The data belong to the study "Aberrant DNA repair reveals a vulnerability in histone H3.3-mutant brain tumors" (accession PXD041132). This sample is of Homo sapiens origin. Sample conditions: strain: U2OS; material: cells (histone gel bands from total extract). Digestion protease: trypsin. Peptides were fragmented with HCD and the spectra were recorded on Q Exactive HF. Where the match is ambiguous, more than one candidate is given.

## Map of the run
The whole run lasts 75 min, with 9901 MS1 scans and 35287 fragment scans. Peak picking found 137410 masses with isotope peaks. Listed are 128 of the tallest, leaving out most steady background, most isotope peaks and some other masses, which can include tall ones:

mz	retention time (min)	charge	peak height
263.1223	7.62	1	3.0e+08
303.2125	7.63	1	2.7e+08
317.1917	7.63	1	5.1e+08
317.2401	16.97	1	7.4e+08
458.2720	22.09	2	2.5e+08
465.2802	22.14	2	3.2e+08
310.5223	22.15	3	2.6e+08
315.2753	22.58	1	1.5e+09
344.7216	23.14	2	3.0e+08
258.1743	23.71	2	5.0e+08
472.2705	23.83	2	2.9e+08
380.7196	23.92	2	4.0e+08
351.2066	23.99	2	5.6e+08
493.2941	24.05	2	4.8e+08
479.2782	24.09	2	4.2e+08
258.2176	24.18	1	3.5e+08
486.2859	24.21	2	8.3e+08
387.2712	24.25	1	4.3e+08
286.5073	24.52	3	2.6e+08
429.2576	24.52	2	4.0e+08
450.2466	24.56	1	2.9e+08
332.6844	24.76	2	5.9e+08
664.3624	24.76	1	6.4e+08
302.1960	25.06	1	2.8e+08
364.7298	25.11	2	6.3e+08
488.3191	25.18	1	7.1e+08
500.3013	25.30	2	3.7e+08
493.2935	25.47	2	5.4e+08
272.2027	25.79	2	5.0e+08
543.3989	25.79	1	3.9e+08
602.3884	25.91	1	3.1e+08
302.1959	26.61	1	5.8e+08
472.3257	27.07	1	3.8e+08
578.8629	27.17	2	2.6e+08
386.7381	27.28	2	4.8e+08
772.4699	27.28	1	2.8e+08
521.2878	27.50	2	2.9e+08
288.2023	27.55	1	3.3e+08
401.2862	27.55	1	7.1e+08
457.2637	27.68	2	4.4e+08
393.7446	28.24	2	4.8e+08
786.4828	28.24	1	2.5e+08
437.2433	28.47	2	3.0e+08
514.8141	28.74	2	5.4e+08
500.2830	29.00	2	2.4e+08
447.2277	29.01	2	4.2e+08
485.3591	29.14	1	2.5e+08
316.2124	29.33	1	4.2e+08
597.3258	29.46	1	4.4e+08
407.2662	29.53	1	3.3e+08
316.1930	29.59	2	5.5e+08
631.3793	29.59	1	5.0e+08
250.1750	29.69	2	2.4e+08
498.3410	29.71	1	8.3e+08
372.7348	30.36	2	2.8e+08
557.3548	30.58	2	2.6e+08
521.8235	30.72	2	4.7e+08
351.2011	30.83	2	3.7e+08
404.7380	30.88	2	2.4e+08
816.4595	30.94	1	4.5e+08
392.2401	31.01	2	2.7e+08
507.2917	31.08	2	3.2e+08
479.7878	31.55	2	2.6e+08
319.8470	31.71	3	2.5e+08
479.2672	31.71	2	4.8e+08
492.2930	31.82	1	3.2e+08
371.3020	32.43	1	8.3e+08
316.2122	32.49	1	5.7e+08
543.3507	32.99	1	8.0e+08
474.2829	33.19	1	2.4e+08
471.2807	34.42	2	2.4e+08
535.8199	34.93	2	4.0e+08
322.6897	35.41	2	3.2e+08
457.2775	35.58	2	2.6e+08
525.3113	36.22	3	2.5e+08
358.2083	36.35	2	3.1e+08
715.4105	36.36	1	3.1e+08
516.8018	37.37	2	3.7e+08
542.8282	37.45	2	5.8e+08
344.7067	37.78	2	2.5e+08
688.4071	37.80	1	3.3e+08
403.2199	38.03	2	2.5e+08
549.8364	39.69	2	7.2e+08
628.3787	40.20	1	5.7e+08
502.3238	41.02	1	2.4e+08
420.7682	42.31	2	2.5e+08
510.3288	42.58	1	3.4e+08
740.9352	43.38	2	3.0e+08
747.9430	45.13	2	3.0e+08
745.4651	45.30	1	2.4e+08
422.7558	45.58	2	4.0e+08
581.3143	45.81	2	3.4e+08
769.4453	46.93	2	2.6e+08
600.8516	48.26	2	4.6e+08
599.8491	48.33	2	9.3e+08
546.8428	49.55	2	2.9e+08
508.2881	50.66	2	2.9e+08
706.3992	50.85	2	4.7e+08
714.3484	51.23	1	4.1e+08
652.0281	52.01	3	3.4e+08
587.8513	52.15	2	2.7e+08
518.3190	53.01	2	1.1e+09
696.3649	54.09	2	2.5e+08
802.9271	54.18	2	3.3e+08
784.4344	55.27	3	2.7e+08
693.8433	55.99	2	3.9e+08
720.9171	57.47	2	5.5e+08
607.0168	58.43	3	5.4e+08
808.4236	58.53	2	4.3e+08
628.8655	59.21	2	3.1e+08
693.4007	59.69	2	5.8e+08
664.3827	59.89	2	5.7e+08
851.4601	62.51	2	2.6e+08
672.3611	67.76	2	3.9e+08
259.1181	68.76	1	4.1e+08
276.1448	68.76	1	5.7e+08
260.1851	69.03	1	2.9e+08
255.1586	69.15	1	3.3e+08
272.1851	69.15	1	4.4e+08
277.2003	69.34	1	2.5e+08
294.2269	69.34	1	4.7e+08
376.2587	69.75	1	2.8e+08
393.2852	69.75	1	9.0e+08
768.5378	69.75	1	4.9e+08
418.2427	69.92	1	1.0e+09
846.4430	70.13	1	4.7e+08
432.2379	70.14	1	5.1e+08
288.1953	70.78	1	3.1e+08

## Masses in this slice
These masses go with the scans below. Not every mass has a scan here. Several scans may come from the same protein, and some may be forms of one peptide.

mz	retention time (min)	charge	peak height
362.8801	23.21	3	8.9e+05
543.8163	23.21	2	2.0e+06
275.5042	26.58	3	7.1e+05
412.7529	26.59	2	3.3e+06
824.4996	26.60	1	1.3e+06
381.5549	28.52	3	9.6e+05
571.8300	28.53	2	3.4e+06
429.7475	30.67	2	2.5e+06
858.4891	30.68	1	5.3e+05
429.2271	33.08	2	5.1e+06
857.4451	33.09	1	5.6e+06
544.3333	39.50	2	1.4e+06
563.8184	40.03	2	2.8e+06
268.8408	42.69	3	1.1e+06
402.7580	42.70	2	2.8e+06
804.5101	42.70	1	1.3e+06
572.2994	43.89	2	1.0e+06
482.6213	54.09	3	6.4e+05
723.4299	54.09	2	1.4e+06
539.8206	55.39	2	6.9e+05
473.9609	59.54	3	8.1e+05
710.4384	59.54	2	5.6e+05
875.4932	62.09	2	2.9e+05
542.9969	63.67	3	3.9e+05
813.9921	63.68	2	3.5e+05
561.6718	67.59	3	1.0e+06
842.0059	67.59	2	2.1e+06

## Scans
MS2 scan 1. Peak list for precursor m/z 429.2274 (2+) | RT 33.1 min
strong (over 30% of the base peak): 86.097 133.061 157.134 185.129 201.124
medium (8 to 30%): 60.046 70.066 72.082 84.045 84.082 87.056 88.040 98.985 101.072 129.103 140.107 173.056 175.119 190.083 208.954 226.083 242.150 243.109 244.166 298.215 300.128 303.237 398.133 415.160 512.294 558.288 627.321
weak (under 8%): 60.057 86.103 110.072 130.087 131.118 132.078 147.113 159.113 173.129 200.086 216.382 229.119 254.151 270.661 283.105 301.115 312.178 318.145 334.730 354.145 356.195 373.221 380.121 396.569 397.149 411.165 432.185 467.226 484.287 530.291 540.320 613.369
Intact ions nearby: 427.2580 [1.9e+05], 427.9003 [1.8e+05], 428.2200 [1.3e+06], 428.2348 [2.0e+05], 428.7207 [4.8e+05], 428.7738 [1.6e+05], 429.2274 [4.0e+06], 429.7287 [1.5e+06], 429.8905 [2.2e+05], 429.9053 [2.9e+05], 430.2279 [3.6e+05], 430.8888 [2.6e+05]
What it could be: {"AILQNQGN": "99%"}
Source protein: DNA dC->dU-editing enzyme APOBEC-3B (APOBEC3B, Q9UH17) (or a close relative)
Peaks accounted for: 84.045: Imm-Q-17, 86.097: Imm-L/I, 87.056: Imm-N, 101.072: Imm-Q, 133.061: y1, 157.134: a2, 173.056: y2-17, 185.129: b2, 190.083: y2, 242.150: LQ internal, 243.109: QN internal, 298.215: b3, 301.115: y3-17, 318.145: y3, 356.195: LQN internal, 415.160: y4-17, 432.185: y4, 540.320: b5

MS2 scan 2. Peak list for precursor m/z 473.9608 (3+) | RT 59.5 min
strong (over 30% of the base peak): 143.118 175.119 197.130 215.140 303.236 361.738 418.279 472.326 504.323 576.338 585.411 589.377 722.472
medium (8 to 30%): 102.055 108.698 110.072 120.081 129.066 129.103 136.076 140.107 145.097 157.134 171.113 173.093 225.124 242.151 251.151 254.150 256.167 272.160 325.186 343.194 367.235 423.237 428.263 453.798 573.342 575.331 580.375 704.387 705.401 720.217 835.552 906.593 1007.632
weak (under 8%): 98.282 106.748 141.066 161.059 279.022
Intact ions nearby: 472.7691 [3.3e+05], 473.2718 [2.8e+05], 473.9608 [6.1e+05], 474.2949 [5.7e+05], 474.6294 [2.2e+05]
What it could be: {"ELGITALHIK[+56.0262]LR": "85%", "anything else": "15%"}
Source protein: Small ribosomal subunit protein uS11 (RPS14, P62263)
Peaks accounted for: 102.055: a1, 110.072: Imm-H, 143.118: LG-28 internal, 145.097: TA-28 internal, 171.113: LG internal, 173.093: TA internal, 175.119: y1, 215.140: a2, 225.124: b2-18, 251.151: LH internal, 272.160: a3, 361.738: y5^2+, 418.279: y6^2+, 423.237: TALH internal, 453.798: y7^2+, 472.326: y3, 504.323: y8^2+, 580.375: y10-18^2+, 585.411: y4, 589.377: y10^2+, 722.472: y5, 835.552: y6, 906.593: y7, 1007.632: y8

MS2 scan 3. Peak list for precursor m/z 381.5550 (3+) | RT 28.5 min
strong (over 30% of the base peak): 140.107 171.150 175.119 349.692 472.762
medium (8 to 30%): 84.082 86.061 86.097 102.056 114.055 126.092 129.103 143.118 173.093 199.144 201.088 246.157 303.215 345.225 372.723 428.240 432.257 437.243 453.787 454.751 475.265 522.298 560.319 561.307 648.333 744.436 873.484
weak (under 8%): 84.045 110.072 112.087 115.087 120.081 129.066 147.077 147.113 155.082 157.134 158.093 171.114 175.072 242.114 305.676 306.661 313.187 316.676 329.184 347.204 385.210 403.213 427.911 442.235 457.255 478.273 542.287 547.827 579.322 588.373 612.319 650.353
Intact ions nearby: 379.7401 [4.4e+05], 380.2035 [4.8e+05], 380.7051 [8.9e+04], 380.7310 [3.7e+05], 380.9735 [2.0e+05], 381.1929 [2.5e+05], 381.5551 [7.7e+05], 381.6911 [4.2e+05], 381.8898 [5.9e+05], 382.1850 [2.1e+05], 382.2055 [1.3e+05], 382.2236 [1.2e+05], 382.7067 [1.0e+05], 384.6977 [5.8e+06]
What it could be: {"VVAEK[+56.0262]QEKR": "90%"}
Source protein: Putative RNA-binding protein Luc7-like 2 (LUC7L2, Q9Y383)
Peaks accounted for: 84.045: Imm-E-18, 84.082: Imm-K-17, 102.056: Imm-E, 112.087: Imm-R-17, 143.118: VA-28 internal, 158.093: y1-17, 171.114: VA internal, 171.150: a2, 173.093: AE-28 internal, 175.119: y1, 199.144: b2, 201.088: AE internal, 303.215: y2, 313.187: K[+56.0262]Q internal, 347.204: b6-18^2+, 372.723: y5^2+, 385.210: AEK[+56.0262] internal, 428.240: y6-18^2+, 432.257: y3, 437.243: y6^2+, 472.762: y7^2+, 522.298: y8^2+, 560.319: y4, 744.436: y5, 873.484: y6

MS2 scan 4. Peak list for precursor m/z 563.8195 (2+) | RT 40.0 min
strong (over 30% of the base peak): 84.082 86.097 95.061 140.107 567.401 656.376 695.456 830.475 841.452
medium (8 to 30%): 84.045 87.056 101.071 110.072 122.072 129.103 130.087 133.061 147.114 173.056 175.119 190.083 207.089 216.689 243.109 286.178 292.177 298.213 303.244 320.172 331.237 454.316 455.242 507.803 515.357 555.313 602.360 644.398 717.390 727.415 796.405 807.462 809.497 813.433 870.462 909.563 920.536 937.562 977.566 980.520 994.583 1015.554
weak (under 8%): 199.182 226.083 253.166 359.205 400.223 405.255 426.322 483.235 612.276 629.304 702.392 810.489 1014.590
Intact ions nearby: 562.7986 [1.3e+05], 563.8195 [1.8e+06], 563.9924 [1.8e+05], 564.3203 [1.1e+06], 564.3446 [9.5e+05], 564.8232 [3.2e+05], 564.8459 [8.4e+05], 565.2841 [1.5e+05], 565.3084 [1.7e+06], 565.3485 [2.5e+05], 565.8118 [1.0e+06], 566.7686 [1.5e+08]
Against scan 1, this peptide measures about 269.18 Da heavier. Recurring here: scan 1's y1 and y2. Shifted by that mass: that scan's b2 to 454.316 (b4 here), b3 to 567.401 (b5 here), b5 to 809.497 (b7 here).
What it could be: {"LRAILQNQGN": "99%"}
Source protein: DNA dC->dU-editing enzyme APOBEC-3B (APOBEC3B, Q9UH17) (or a close relative)
Peaks accounted for: 84.045: Imm-Q-17, 86.097: Imm-L/I, 87.056: Imm-N, 101.071: Imm-Q, 133.061: y1, 173.056: y2-17, 190.083: y2, 253.166: b2-17, 298.213: AIL internal, 405.255: b7^2+, 426.322: a4, 454.316: b4, 555.313: parent-17^2+, 567.401: b5, 695.456: b6, 809.497: b7, 909.563: a8, 920.536: b8-17, 937.562: b8, 994.583: b9

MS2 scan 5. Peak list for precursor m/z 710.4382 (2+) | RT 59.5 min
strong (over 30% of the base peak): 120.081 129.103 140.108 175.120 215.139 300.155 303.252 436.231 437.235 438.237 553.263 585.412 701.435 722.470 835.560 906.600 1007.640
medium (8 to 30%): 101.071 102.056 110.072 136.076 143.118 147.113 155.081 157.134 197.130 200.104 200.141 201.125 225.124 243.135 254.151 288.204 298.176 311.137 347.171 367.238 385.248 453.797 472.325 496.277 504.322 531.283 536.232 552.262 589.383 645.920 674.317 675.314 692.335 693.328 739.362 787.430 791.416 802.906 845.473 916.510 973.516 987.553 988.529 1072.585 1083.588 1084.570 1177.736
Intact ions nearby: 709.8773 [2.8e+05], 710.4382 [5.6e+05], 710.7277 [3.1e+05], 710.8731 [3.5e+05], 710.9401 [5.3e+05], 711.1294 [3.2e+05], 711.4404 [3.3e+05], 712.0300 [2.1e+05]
Same neutral mass as scan 2, in a different charge state and at about the same time. Shared peaks include that scan's y4, y5, y6, y7, y7^2+, y8, y8^2+ and y10^2+.
What it could be: {"ELGITALHIK[+56.0262]LR": "90%"}
Source protein: Small ribosomal subunit protein uS11 (RPS14, P62263)
Peaks accounted for: 102.056: a1, 110.072: Imm-H, 175.120: y1, 215.139: a2, 225.124: b2-18, 243.135: b2, 288.204: y2, 300.155: b3, 385.248: LGIT internal, 453.797: y7^2+, 472.325: y3, 496.277: b5-18, 504.322: y8^2+, 585.412: y4, 589.383: y10^2+, 645.920: y11^2+, 701.435: parent-18^2+, 722.470: y5, 835.560: y6, 906.600: y7, 1007.640: y8, 1177.736: y10

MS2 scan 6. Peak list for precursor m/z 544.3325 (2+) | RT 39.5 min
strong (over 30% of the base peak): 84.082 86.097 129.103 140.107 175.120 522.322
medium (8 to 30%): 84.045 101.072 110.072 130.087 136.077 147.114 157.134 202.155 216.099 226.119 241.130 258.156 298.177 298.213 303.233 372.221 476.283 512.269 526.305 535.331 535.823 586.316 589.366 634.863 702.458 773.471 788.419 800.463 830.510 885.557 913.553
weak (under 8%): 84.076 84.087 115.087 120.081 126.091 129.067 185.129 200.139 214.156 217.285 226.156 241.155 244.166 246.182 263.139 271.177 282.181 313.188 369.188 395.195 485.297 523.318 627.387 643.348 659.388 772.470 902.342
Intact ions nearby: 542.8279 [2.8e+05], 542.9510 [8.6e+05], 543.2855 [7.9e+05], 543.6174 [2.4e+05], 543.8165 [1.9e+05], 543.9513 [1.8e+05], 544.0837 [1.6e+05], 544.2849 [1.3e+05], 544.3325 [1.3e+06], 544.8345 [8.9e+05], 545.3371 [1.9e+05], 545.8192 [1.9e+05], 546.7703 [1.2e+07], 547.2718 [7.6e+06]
What it could be: {"TRQIISTIR": "99%"}
Source protein: Squalene synthase (FDFT1, P37268)
Peaks accounted for: 84.045: Imm-Q-17, 86.097: Imm-L/I, 101.072: Imm-Q, 175.120: y1, 241.130: b2-17, 258.156: b2, 271.177: y2-17, 369.188: b3-17, 372.221: y3-17, 476.283: y4, 485.297: y8-17^2+, 535.331: parent-18^2+, 535.823: parent-17^2+, 589.366: y5, 702.458: y6, 772.470: a7, 800.463: b7, 830.510: y7, 885.557: a8, 913.553: b8

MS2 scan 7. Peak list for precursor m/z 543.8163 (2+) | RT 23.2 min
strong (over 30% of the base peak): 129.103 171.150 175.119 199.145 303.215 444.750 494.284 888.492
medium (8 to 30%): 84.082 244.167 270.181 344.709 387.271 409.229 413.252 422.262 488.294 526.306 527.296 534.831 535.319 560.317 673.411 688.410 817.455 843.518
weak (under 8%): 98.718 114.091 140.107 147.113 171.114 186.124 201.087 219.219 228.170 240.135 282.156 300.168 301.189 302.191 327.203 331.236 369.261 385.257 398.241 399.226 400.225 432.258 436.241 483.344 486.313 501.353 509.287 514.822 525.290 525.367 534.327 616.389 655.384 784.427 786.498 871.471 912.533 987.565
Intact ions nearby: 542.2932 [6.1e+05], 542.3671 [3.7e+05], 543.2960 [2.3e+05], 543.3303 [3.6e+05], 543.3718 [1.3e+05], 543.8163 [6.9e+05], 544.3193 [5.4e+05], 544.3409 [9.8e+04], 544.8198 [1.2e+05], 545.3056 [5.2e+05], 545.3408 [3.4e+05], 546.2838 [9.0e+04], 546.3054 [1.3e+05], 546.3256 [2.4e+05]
Against scan 3, the neutral mass is about 56.03 Da lighter. The peaks in common include scan 3's b2, y1, y2, y3 and y4. Shifted by that mass, divided by the ion's charge: scan 3's y5 to 688.410, y5^2+ to 344.709, y6 to 817.455, y6^2+ to 409.229, y7^2+ to 444.750.
What it could be: {"VVAEKQEKR": "99%"}
Source protein: Putative RNA-binding protein Luc7-like 2 (LUC7L2, Q9Y383)
Peaks accounted for: 84.082: Imm-K-17, 171.114: VA internal, 171.150: a2, 175.119: y1, 199.145: b2, 201.087: AE internal, 270.181: b3, 303.215: y2, 344.709: y5^2+, 399.226: b4, 400.225: y6-18^2+, 409.229: y6^2+, 432.258: y3, 436.241: y7-17^2+, 444.750: y7^2+, 494.284: y8^2+, 560.317: y4, 655.384: b6, 688.410: y5, 784.427: b7, 817.455: y6, 871.471: y7-17, 888.492: y7, 987.565: y8

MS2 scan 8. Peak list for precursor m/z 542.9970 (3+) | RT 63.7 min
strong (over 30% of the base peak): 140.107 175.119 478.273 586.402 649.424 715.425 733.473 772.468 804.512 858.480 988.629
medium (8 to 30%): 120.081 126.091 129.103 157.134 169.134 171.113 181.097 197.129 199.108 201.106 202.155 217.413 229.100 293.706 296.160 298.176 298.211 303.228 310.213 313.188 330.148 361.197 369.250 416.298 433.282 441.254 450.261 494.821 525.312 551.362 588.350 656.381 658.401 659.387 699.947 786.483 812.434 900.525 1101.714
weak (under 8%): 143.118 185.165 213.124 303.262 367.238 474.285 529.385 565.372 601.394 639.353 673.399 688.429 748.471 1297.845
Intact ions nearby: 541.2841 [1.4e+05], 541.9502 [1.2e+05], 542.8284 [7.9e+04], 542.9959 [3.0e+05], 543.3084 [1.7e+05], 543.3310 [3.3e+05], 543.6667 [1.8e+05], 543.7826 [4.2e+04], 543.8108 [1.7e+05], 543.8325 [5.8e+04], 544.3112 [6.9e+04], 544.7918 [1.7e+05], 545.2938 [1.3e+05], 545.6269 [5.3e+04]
What it could be: {"MPTPVIK[+56.0262]AFGILKR": "90%"}
Source protein: Fumarate hydratase, mitochondrial (FH, P07954)
Peaks accounted for: 120.081: Imm-F, 175.119: y1, 201.106: a2, 229.100: b2, 293.706: y5^2+, 296.160: PTP internal, 298.176: TPV internal, 310.213: PVI internal, 330.148: b3, 367.238: y6^2+, 369.250: IK[+56.0262]A internal, 416.298: y3, 433.282: y11^3+, 494.821: y8^2+, 529.385: y4, 551.362: y9^2+, 565.372: PVIK[+56.0262]A internal, 586.402: y5, 639.353: b6, 649.424: y11^2+, 699.947: y12^2+, 733.473: y6, 748.471: y13^2+, 804.512: y7, 988.629: y8, 1101.714: y9, 1297.845: y11

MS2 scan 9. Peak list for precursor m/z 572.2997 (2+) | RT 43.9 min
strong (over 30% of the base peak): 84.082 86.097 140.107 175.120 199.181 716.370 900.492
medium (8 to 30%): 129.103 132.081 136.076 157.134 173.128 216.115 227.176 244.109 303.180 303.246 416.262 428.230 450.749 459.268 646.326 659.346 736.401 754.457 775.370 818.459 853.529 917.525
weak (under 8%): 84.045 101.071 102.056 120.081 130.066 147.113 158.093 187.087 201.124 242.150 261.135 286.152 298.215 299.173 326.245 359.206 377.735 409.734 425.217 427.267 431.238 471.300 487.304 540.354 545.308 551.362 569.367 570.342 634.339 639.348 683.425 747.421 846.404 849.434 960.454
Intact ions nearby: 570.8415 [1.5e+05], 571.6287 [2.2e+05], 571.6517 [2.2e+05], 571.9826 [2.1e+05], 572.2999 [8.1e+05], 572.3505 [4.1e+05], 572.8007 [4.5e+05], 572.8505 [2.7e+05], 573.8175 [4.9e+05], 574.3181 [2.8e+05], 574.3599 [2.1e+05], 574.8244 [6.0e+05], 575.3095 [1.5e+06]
What it could be: {"GWK[+56.0262]GNELQR": "90%"}
Source protein: Large ribosomal subunit protein mL51 (MRPL51, Q4U2R6)
Peaks accounted for: 84.045: Imm-E-18, 86.097: Imm-L/I, 101.071: Imm-Q, 102.056: Imm-E, 158.093: y1-17, 175.120: y1, 216.115: a2, 244.109: b2, 286.152: y2-17, 303.180: y2, 416.262: y3, 428.230: b3, 450.749: y7^2+, 545.308: y4, 659.346: y5, 716.370: y6, 900.492: y7

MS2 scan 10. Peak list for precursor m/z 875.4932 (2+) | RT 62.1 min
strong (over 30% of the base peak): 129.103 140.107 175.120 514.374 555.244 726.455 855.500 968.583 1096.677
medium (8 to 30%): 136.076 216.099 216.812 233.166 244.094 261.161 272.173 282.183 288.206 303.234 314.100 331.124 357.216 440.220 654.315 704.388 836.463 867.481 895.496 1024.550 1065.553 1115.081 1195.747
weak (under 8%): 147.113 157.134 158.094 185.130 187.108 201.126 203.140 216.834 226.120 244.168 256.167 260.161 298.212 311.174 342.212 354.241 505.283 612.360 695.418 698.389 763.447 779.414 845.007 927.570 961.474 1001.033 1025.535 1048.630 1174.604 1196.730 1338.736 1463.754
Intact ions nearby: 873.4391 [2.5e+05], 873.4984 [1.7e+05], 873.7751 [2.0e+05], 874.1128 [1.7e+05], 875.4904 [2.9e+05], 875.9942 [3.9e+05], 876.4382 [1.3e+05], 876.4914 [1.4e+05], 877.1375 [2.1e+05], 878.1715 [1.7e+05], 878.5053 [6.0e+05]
What it could be: {"[-17.0265]-QISQDVKLEPDILLR": "99%"}
Source protein: AMP deaminase 2 (AMPD2, Q01433)
Peaks accounted for: 158.094: y1-17, 175.120: y1, 288.206: y2, 331.124: SQD internal, 440.220: b4, 514.374: y4, 555.244: b5, 654.315: b6, 726.455: y6, 763.447: y13^2+, 855.500: y7, 895.496: b8, 968.583: y8, 1024.550: b9, 1096.677: y9, 1195.747: y10

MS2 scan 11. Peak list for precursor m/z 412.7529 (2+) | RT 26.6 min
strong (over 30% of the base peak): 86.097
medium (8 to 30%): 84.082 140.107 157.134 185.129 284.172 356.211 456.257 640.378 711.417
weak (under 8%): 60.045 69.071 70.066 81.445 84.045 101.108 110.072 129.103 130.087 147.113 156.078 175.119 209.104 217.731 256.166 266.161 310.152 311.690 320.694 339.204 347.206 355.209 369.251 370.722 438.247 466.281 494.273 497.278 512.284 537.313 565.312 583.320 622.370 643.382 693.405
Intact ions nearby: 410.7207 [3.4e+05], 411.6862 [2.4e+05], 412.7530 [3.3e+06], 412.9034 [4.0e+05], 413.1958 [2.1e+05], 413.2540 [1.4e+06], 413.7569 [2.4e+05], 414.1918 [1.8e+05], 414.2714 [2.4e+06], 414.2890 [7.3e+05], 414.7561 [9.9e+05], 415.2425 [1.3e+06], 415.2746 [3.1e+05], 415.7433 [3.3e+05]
What it could be: {"IAK[+56.0262]TAHK": "90%"}
Source protein: Fumarate hydratase, mitochondrial (FH, P07954)
Peaks accounted for: 84.082: Imm-K-17, 86.097: Imm-L/I, 101.108: Imm-K, 110.072: Imm-H, 129.103: y1-18, 130.087: y1-17, 147.113: y1, 157.134: a2, 185.129: b2, 209.104: AH internal, 256.166: AK[+56.0262] internal, 266.161: y2-18, 284.172: y2, 310.152: TAH internal, 311.690: y5-18^2+, 320.694: y5^2+, 347.206: y6-18^2+, 355.209: y3, 356.211: y6^2+, 369.251: b3, 438.247: y4-18, 456.257: y4, 494.273: K[+56.0262]TAH internal, 622.370: y5-18, 640.378: y5, 693.405: y6-18, 711.417: y6

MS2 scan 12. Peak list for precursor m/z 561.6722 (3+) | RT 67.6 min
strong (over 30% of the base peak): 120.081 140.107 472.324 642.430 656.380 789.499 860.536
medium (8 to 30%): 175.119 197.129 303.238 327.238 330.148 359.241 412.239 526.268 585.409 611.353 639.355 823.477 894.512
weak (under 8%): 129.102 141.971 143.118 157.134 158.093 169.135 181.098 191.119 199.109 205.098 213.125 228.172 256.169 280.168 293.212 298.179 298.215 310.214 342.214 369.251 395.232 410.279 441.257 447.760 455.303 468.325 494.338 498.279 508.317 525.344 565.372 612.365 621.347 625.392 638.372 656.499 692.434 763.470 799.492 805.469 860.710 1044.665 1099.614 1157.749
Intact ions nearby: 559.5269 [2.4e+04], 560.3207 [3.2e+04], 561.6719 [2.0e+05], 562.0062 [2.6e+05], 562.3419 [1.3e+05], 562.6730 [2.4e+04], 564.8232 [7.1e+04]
Against scan 8, the neutral mass is about 56.03 Da heavier. Recurring here: that scan's b3, b6 and y1. Shifted by that mass: scan 8's y3 to 472.324, y4 to 585.409, y5 to 642.430, y6 to 789.499, y7 to 860.536.
What it could be: {"MPTPVIK[+56.0262]AFGILK[+56.0262]R": "90%"}
Source protein: Fumarate hydratase, mitochondrial (FH, P07954)
Peaks accounted for: 120.081: Imm-F, 158.093: y1-17, 169.135: PV-28 internal, 175.119: y1, 181.098: PT-18 internal, 197.129: PV internal, 199.109: PT internal, 205.098: FG internal, 280.168: TPV-18 internal, 298.179: TPV internal, 298.215: IK[+56.0262] internal, 310.214: PVI internal, 330.148: b3, 342.214: y2-17, 359.241: y2, 369.251: IK[+56.0262]A internal, 395.232: PTPV internal, 412.239: b7^2+, 447.760: b8^2+, 455.303: y3-17, 472.324: y3, 494.338: PVIK[+56.0262] internal, 498.279: a5, 508.317: PTPVI internal, 526.268: b5, 565.372: PVIK[+56.0262]A internal, 585.409: y4, 621.347: b6-18, 639.355: b6, 642.430: y5, 692.434: PTPVIK[+56.0262] internal, 789.499: y6, 805.469: b7-18, 823.477: b7, 860.536: y7, 894.512: b8, 1044.665: y8, 1157.749: y9

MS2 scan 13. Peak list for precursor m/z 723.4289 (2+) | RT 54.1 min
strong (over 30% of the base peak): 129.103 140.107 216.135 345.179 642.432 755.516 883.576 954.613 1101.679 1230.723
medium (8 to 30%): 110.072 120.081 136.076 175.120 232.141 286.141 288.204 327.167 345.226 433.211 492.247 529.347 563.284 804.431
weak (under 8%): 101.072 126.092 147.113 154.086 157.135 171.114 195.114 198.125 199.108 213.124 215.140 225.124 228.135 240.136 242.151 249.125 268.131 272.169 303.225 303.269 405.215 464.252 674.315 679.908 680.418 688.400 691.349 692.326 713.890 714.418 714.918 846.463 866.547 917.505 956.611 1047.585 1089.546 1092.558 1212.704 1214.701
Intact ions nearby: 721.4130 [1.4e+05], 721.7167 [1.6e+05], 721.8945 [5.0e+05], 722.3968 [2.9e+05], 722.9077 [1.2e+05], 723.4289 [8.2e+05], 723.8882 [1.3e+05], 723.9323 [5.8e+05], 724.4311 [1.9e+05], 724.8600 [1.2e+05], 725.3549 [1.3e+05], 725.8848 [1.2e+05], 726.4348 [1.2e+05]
What it could be: {"SKEFAQIIK[+56.0262]IGR": "90%"}
Source protein: Fumarate hydratase, mitochondrial (FH, P07954)
Peaks accounted for: 101.072: Imm-Q, 120.081: Imm-F, 171.114: IG internal, 175.120: y1, 198.125: b2-18, 199.108: b2-17, 216.135: b2, 232.141: y2, 242.151: QI internal, 327.167: b3-18, 345.179: b3, 345.226: y3, 405.215: KEF internal, 464.252: a4, 492.247: b4, 529.347: y4, 563.284: b5, 642.432: y5, 674.315: b6-17, 679.908: y11^2+, 691.349: b6, 714.418: parent-18^2+, 714.918: parent-17^2+, 755.516: y6, 804.431: b7, 866.547: y7-17, 883.576: y7, 917.505: b8, 954.613: y8, 1101.679: y9, 1212.704: y10-18, 1230.723: y10

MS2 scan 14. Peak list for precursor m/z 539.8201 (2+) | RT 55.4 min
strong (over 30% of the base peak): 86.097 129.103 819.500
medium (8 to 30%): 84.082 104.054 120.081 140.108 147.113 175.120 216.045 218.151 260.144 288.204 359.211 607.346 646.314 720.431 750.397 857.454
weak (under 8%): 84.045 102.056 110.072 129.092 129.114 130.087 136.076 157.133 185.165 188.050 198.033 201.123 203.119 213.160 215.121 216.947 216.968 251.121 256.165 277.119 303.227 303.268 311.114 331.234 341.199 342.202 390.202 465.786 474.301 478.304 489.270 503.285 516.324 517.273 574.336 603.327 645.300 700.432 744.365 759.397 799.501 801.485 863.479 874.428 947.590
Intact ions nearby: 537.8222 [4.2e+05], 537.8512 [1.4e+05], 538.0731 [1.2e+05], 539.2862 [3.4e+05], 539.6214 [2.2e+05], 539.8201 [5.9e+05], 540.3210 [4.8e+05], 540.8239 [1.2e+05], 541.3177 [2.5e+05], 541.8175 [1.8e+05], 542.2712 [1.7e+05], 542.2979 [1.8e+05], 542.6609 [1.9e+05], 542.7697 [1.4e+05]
What it could be: {"MKVLEFLAK": "99%"}
Source protein: Melanoma-associated antigen B2 (MAGEB2, O15479) (or a close relative)
Peaks accounted for: 84.045: Imm-E-18, 84.082: Imm-K-17, 86.097: Imm-L/I, 102.056: Imm-E, 104.054: Imm-M, 120.081: Imm-F, 129.103: y1-18, 130.087: y1-17, 147.113: y1, 201.123: y2-17, 218.151: y2, 260.144: b2, 331.234: y3, 341.199: b3-18, 342.202: VLE internal, 359.211: b3, 390.202: LEF internal, 465.786: y8-17^2+, 474.301: y8^2+, 478.304: y4, 489.270: VLEF internal, 503.285: LEFL internal, 607.346: y5, 720.431: y6, 801.485: y7-18, 819.500: y7, 947.590: y8

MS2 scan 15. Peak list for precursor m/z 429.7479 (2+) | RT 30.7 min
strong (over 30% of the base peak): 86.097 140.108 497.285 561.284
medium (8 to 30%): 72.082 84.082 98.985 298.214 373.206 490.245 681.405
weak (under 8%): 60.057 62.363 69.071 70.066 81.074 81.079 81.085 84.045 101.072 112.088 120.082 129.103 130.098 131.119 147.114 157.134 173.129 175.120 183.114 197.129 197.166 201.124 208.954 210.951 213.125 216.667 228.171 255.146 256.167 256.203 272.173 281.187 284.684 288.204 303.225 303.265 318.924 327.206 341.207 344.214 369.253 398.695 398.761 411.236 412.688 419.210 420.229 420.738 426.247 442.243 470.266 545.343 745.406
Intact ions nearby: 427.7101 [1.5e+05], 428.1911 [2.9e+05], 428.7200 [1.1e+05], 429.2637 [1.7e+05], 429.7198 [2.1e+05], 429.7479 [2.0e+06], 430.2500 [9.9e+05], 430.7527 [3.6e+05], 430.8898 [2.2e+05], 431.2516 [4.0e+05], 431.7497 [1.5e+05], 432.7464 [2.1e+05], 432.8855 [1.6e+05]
What it could be: {"IK[+56.0262]AAM[+15.9949]PR": "90%"}
Source protein: Fumarate hydratase, mitochondrial (FH, P07954)
Peaks accounted for: 70.066: Imm-P, 86.097: Imm-L/I, 112.088: Imm-R-17, 175.120: y1, 228.171: K[+56.0262]A-28 internal, 255.146: y2-17, 256.167: K[+56.0262]A internal, 272.173: y2, 281.187: b2-17, 298.214: b2, 327.206: K[+56.0262]AA internal, 341.207: y6-64^2+, 369.253: b3, 373.206: y6^2+, 419.210: y3, 426.247: y4-64, 490.245: y4, 497.285: y5-64, 561.284: y5, 681.405: y6-64, 745.406: y6

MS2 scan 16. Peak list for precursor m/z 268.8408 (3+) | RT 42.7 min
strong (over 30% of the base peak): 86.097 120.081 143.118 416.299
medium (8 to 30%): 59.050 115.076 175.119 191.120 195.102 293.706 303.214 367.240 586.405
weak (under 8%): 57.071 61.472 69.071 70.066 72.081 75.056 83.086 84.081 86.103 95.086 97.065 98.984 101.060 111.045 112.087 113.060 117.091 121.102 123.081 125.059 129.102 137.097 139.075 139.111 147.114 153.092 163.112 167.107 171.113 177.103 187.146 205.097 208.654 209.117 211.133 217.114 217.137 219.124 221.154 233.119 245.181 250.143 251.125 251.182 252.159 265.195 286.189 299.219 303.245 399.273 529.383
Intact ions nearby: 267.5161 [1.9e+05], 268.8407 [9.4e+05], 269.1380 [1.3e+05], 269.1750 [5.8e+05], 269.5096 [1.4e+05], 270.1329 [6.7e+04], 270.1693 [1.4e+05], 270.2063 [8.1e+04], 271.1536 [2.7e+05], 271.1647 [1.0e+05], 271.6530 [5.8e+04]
Relative to scan 8, this peptide measures about 822.47 Da lighter. The peaks in common include that scan's y1, y3, y4, y5, y5^2+ and y6^2+.
What it could be: {"AFGILKR": "99%"}
Source protein: Fumarate hydratase, mitochondrial (FH, P07954)
Peaks accounted for: 84.081: Imm-K-17, 86.097: Imm-L/I, 112.087: Imm-R-17, 120.081: Imm-F, 143.118: GI-28 internal, 171.113: GI internal, 175.119: y1, 177.103: FG-28 internal, 191.120: a2, 205.097: FG internal, 208.654: y3^2+, 265.195: y4^2+, 286.189: y2-17, 293.706: y5^2+, 303.214: y2, 367.240: y6^2+, 399.273: y3-17, 416.299: y3, 529.383: y4, 586.405: y5

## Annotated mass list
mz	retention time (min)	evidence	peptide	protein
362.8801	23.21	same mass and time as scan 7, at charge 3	VVAEKQEKR	LUC7L2
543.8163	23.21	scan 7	VVAEKQEKR	LUC7L2
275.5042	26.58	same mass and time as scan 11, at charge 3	IAK[+56.0262]TAHK	FH
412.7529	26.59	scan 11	IAK[+56.0262]TAHK	FH
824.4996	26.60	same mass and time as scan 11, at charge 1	IAK[+56.0262]TAHK	FH
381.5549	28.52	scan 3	VVAEK[+56.0262]QEKR	LUC7L2
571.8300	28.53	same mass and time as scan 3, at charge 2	VVAEK[+56.0262]QEKR	LUC7L2
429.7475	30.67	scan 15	IK[+56.0262]AAM[+15.9949]PR	FH
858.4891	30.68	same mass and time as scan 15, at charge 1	IK[+56.0262]AAM[+15.9949]PR	FH
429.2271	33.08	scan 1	AILQNQGN	APOBEC3B (or a close relative)
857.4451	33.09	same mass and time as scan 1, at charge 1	AILQNQGN	APOBEC3B (or a close relative)
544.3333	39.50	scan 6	TRQIISTIR	FDFT1
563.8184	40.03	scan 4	LRAILQNQGN	APOBEC3B (or a close relative)
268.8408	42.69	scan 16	AFGILKR	FH
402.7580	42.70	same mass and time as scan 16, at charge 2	AFGILKR	FH
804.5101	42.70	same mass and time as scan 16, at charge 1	AFGILKR	FH
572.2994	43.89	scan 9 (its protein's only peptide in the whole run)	GWK[+56.0262]GNELQR	MRPL51 (rests on one peptide)
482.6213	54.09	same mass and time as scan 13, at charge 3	SKEFAQIIK[+56.0262]IGR	FH
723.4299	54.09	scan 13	SKEFAQIIK[+56.0262]IGR	FH
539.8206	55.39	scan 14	MKVLEFLAK	MAGEB2 (or a close relative)
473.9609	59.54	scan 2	ELGITALHIK[+56.0262]LR	RPS14
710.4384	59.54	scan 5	ELGITALHIK[+56.0262]LR	RPS14
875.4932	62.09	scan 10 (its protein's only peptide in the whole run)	[-17.0265]-QISQDVKLEPDILLR	AMPD2 (rests on one peptide)
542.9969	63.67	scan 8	MPTPVIK[+56.0262]AFGILKR	FH
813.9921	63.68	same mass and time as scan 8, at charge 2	MPTPVIK[+56.0262]AFGILKR	FH
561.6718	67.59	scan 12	MPTPVIK[+56.0262]AFGILK[+56.0262]R	FH
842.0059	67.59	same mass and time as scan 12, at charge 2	MPTPVIK[+56.0262]AFGILK[+56.0262]R	FH

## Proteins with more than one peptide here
- Scans 1 and 4: 2 peptides of DNA dC->dU-editing enzyme APOBEC-3B (APOBEC3B, Q9UH17). These scans cover residues 373-382 of its 382 residues. Each could also come from a close relative.
- Scans 8, 11, 12, 13, 15 and 16: 5 peptides of Fumarate hydratase, mitochondrial (FH, P07954). These scans cover residues 88-101, 222-233, 262-268 and 471-477 of its 510 residues.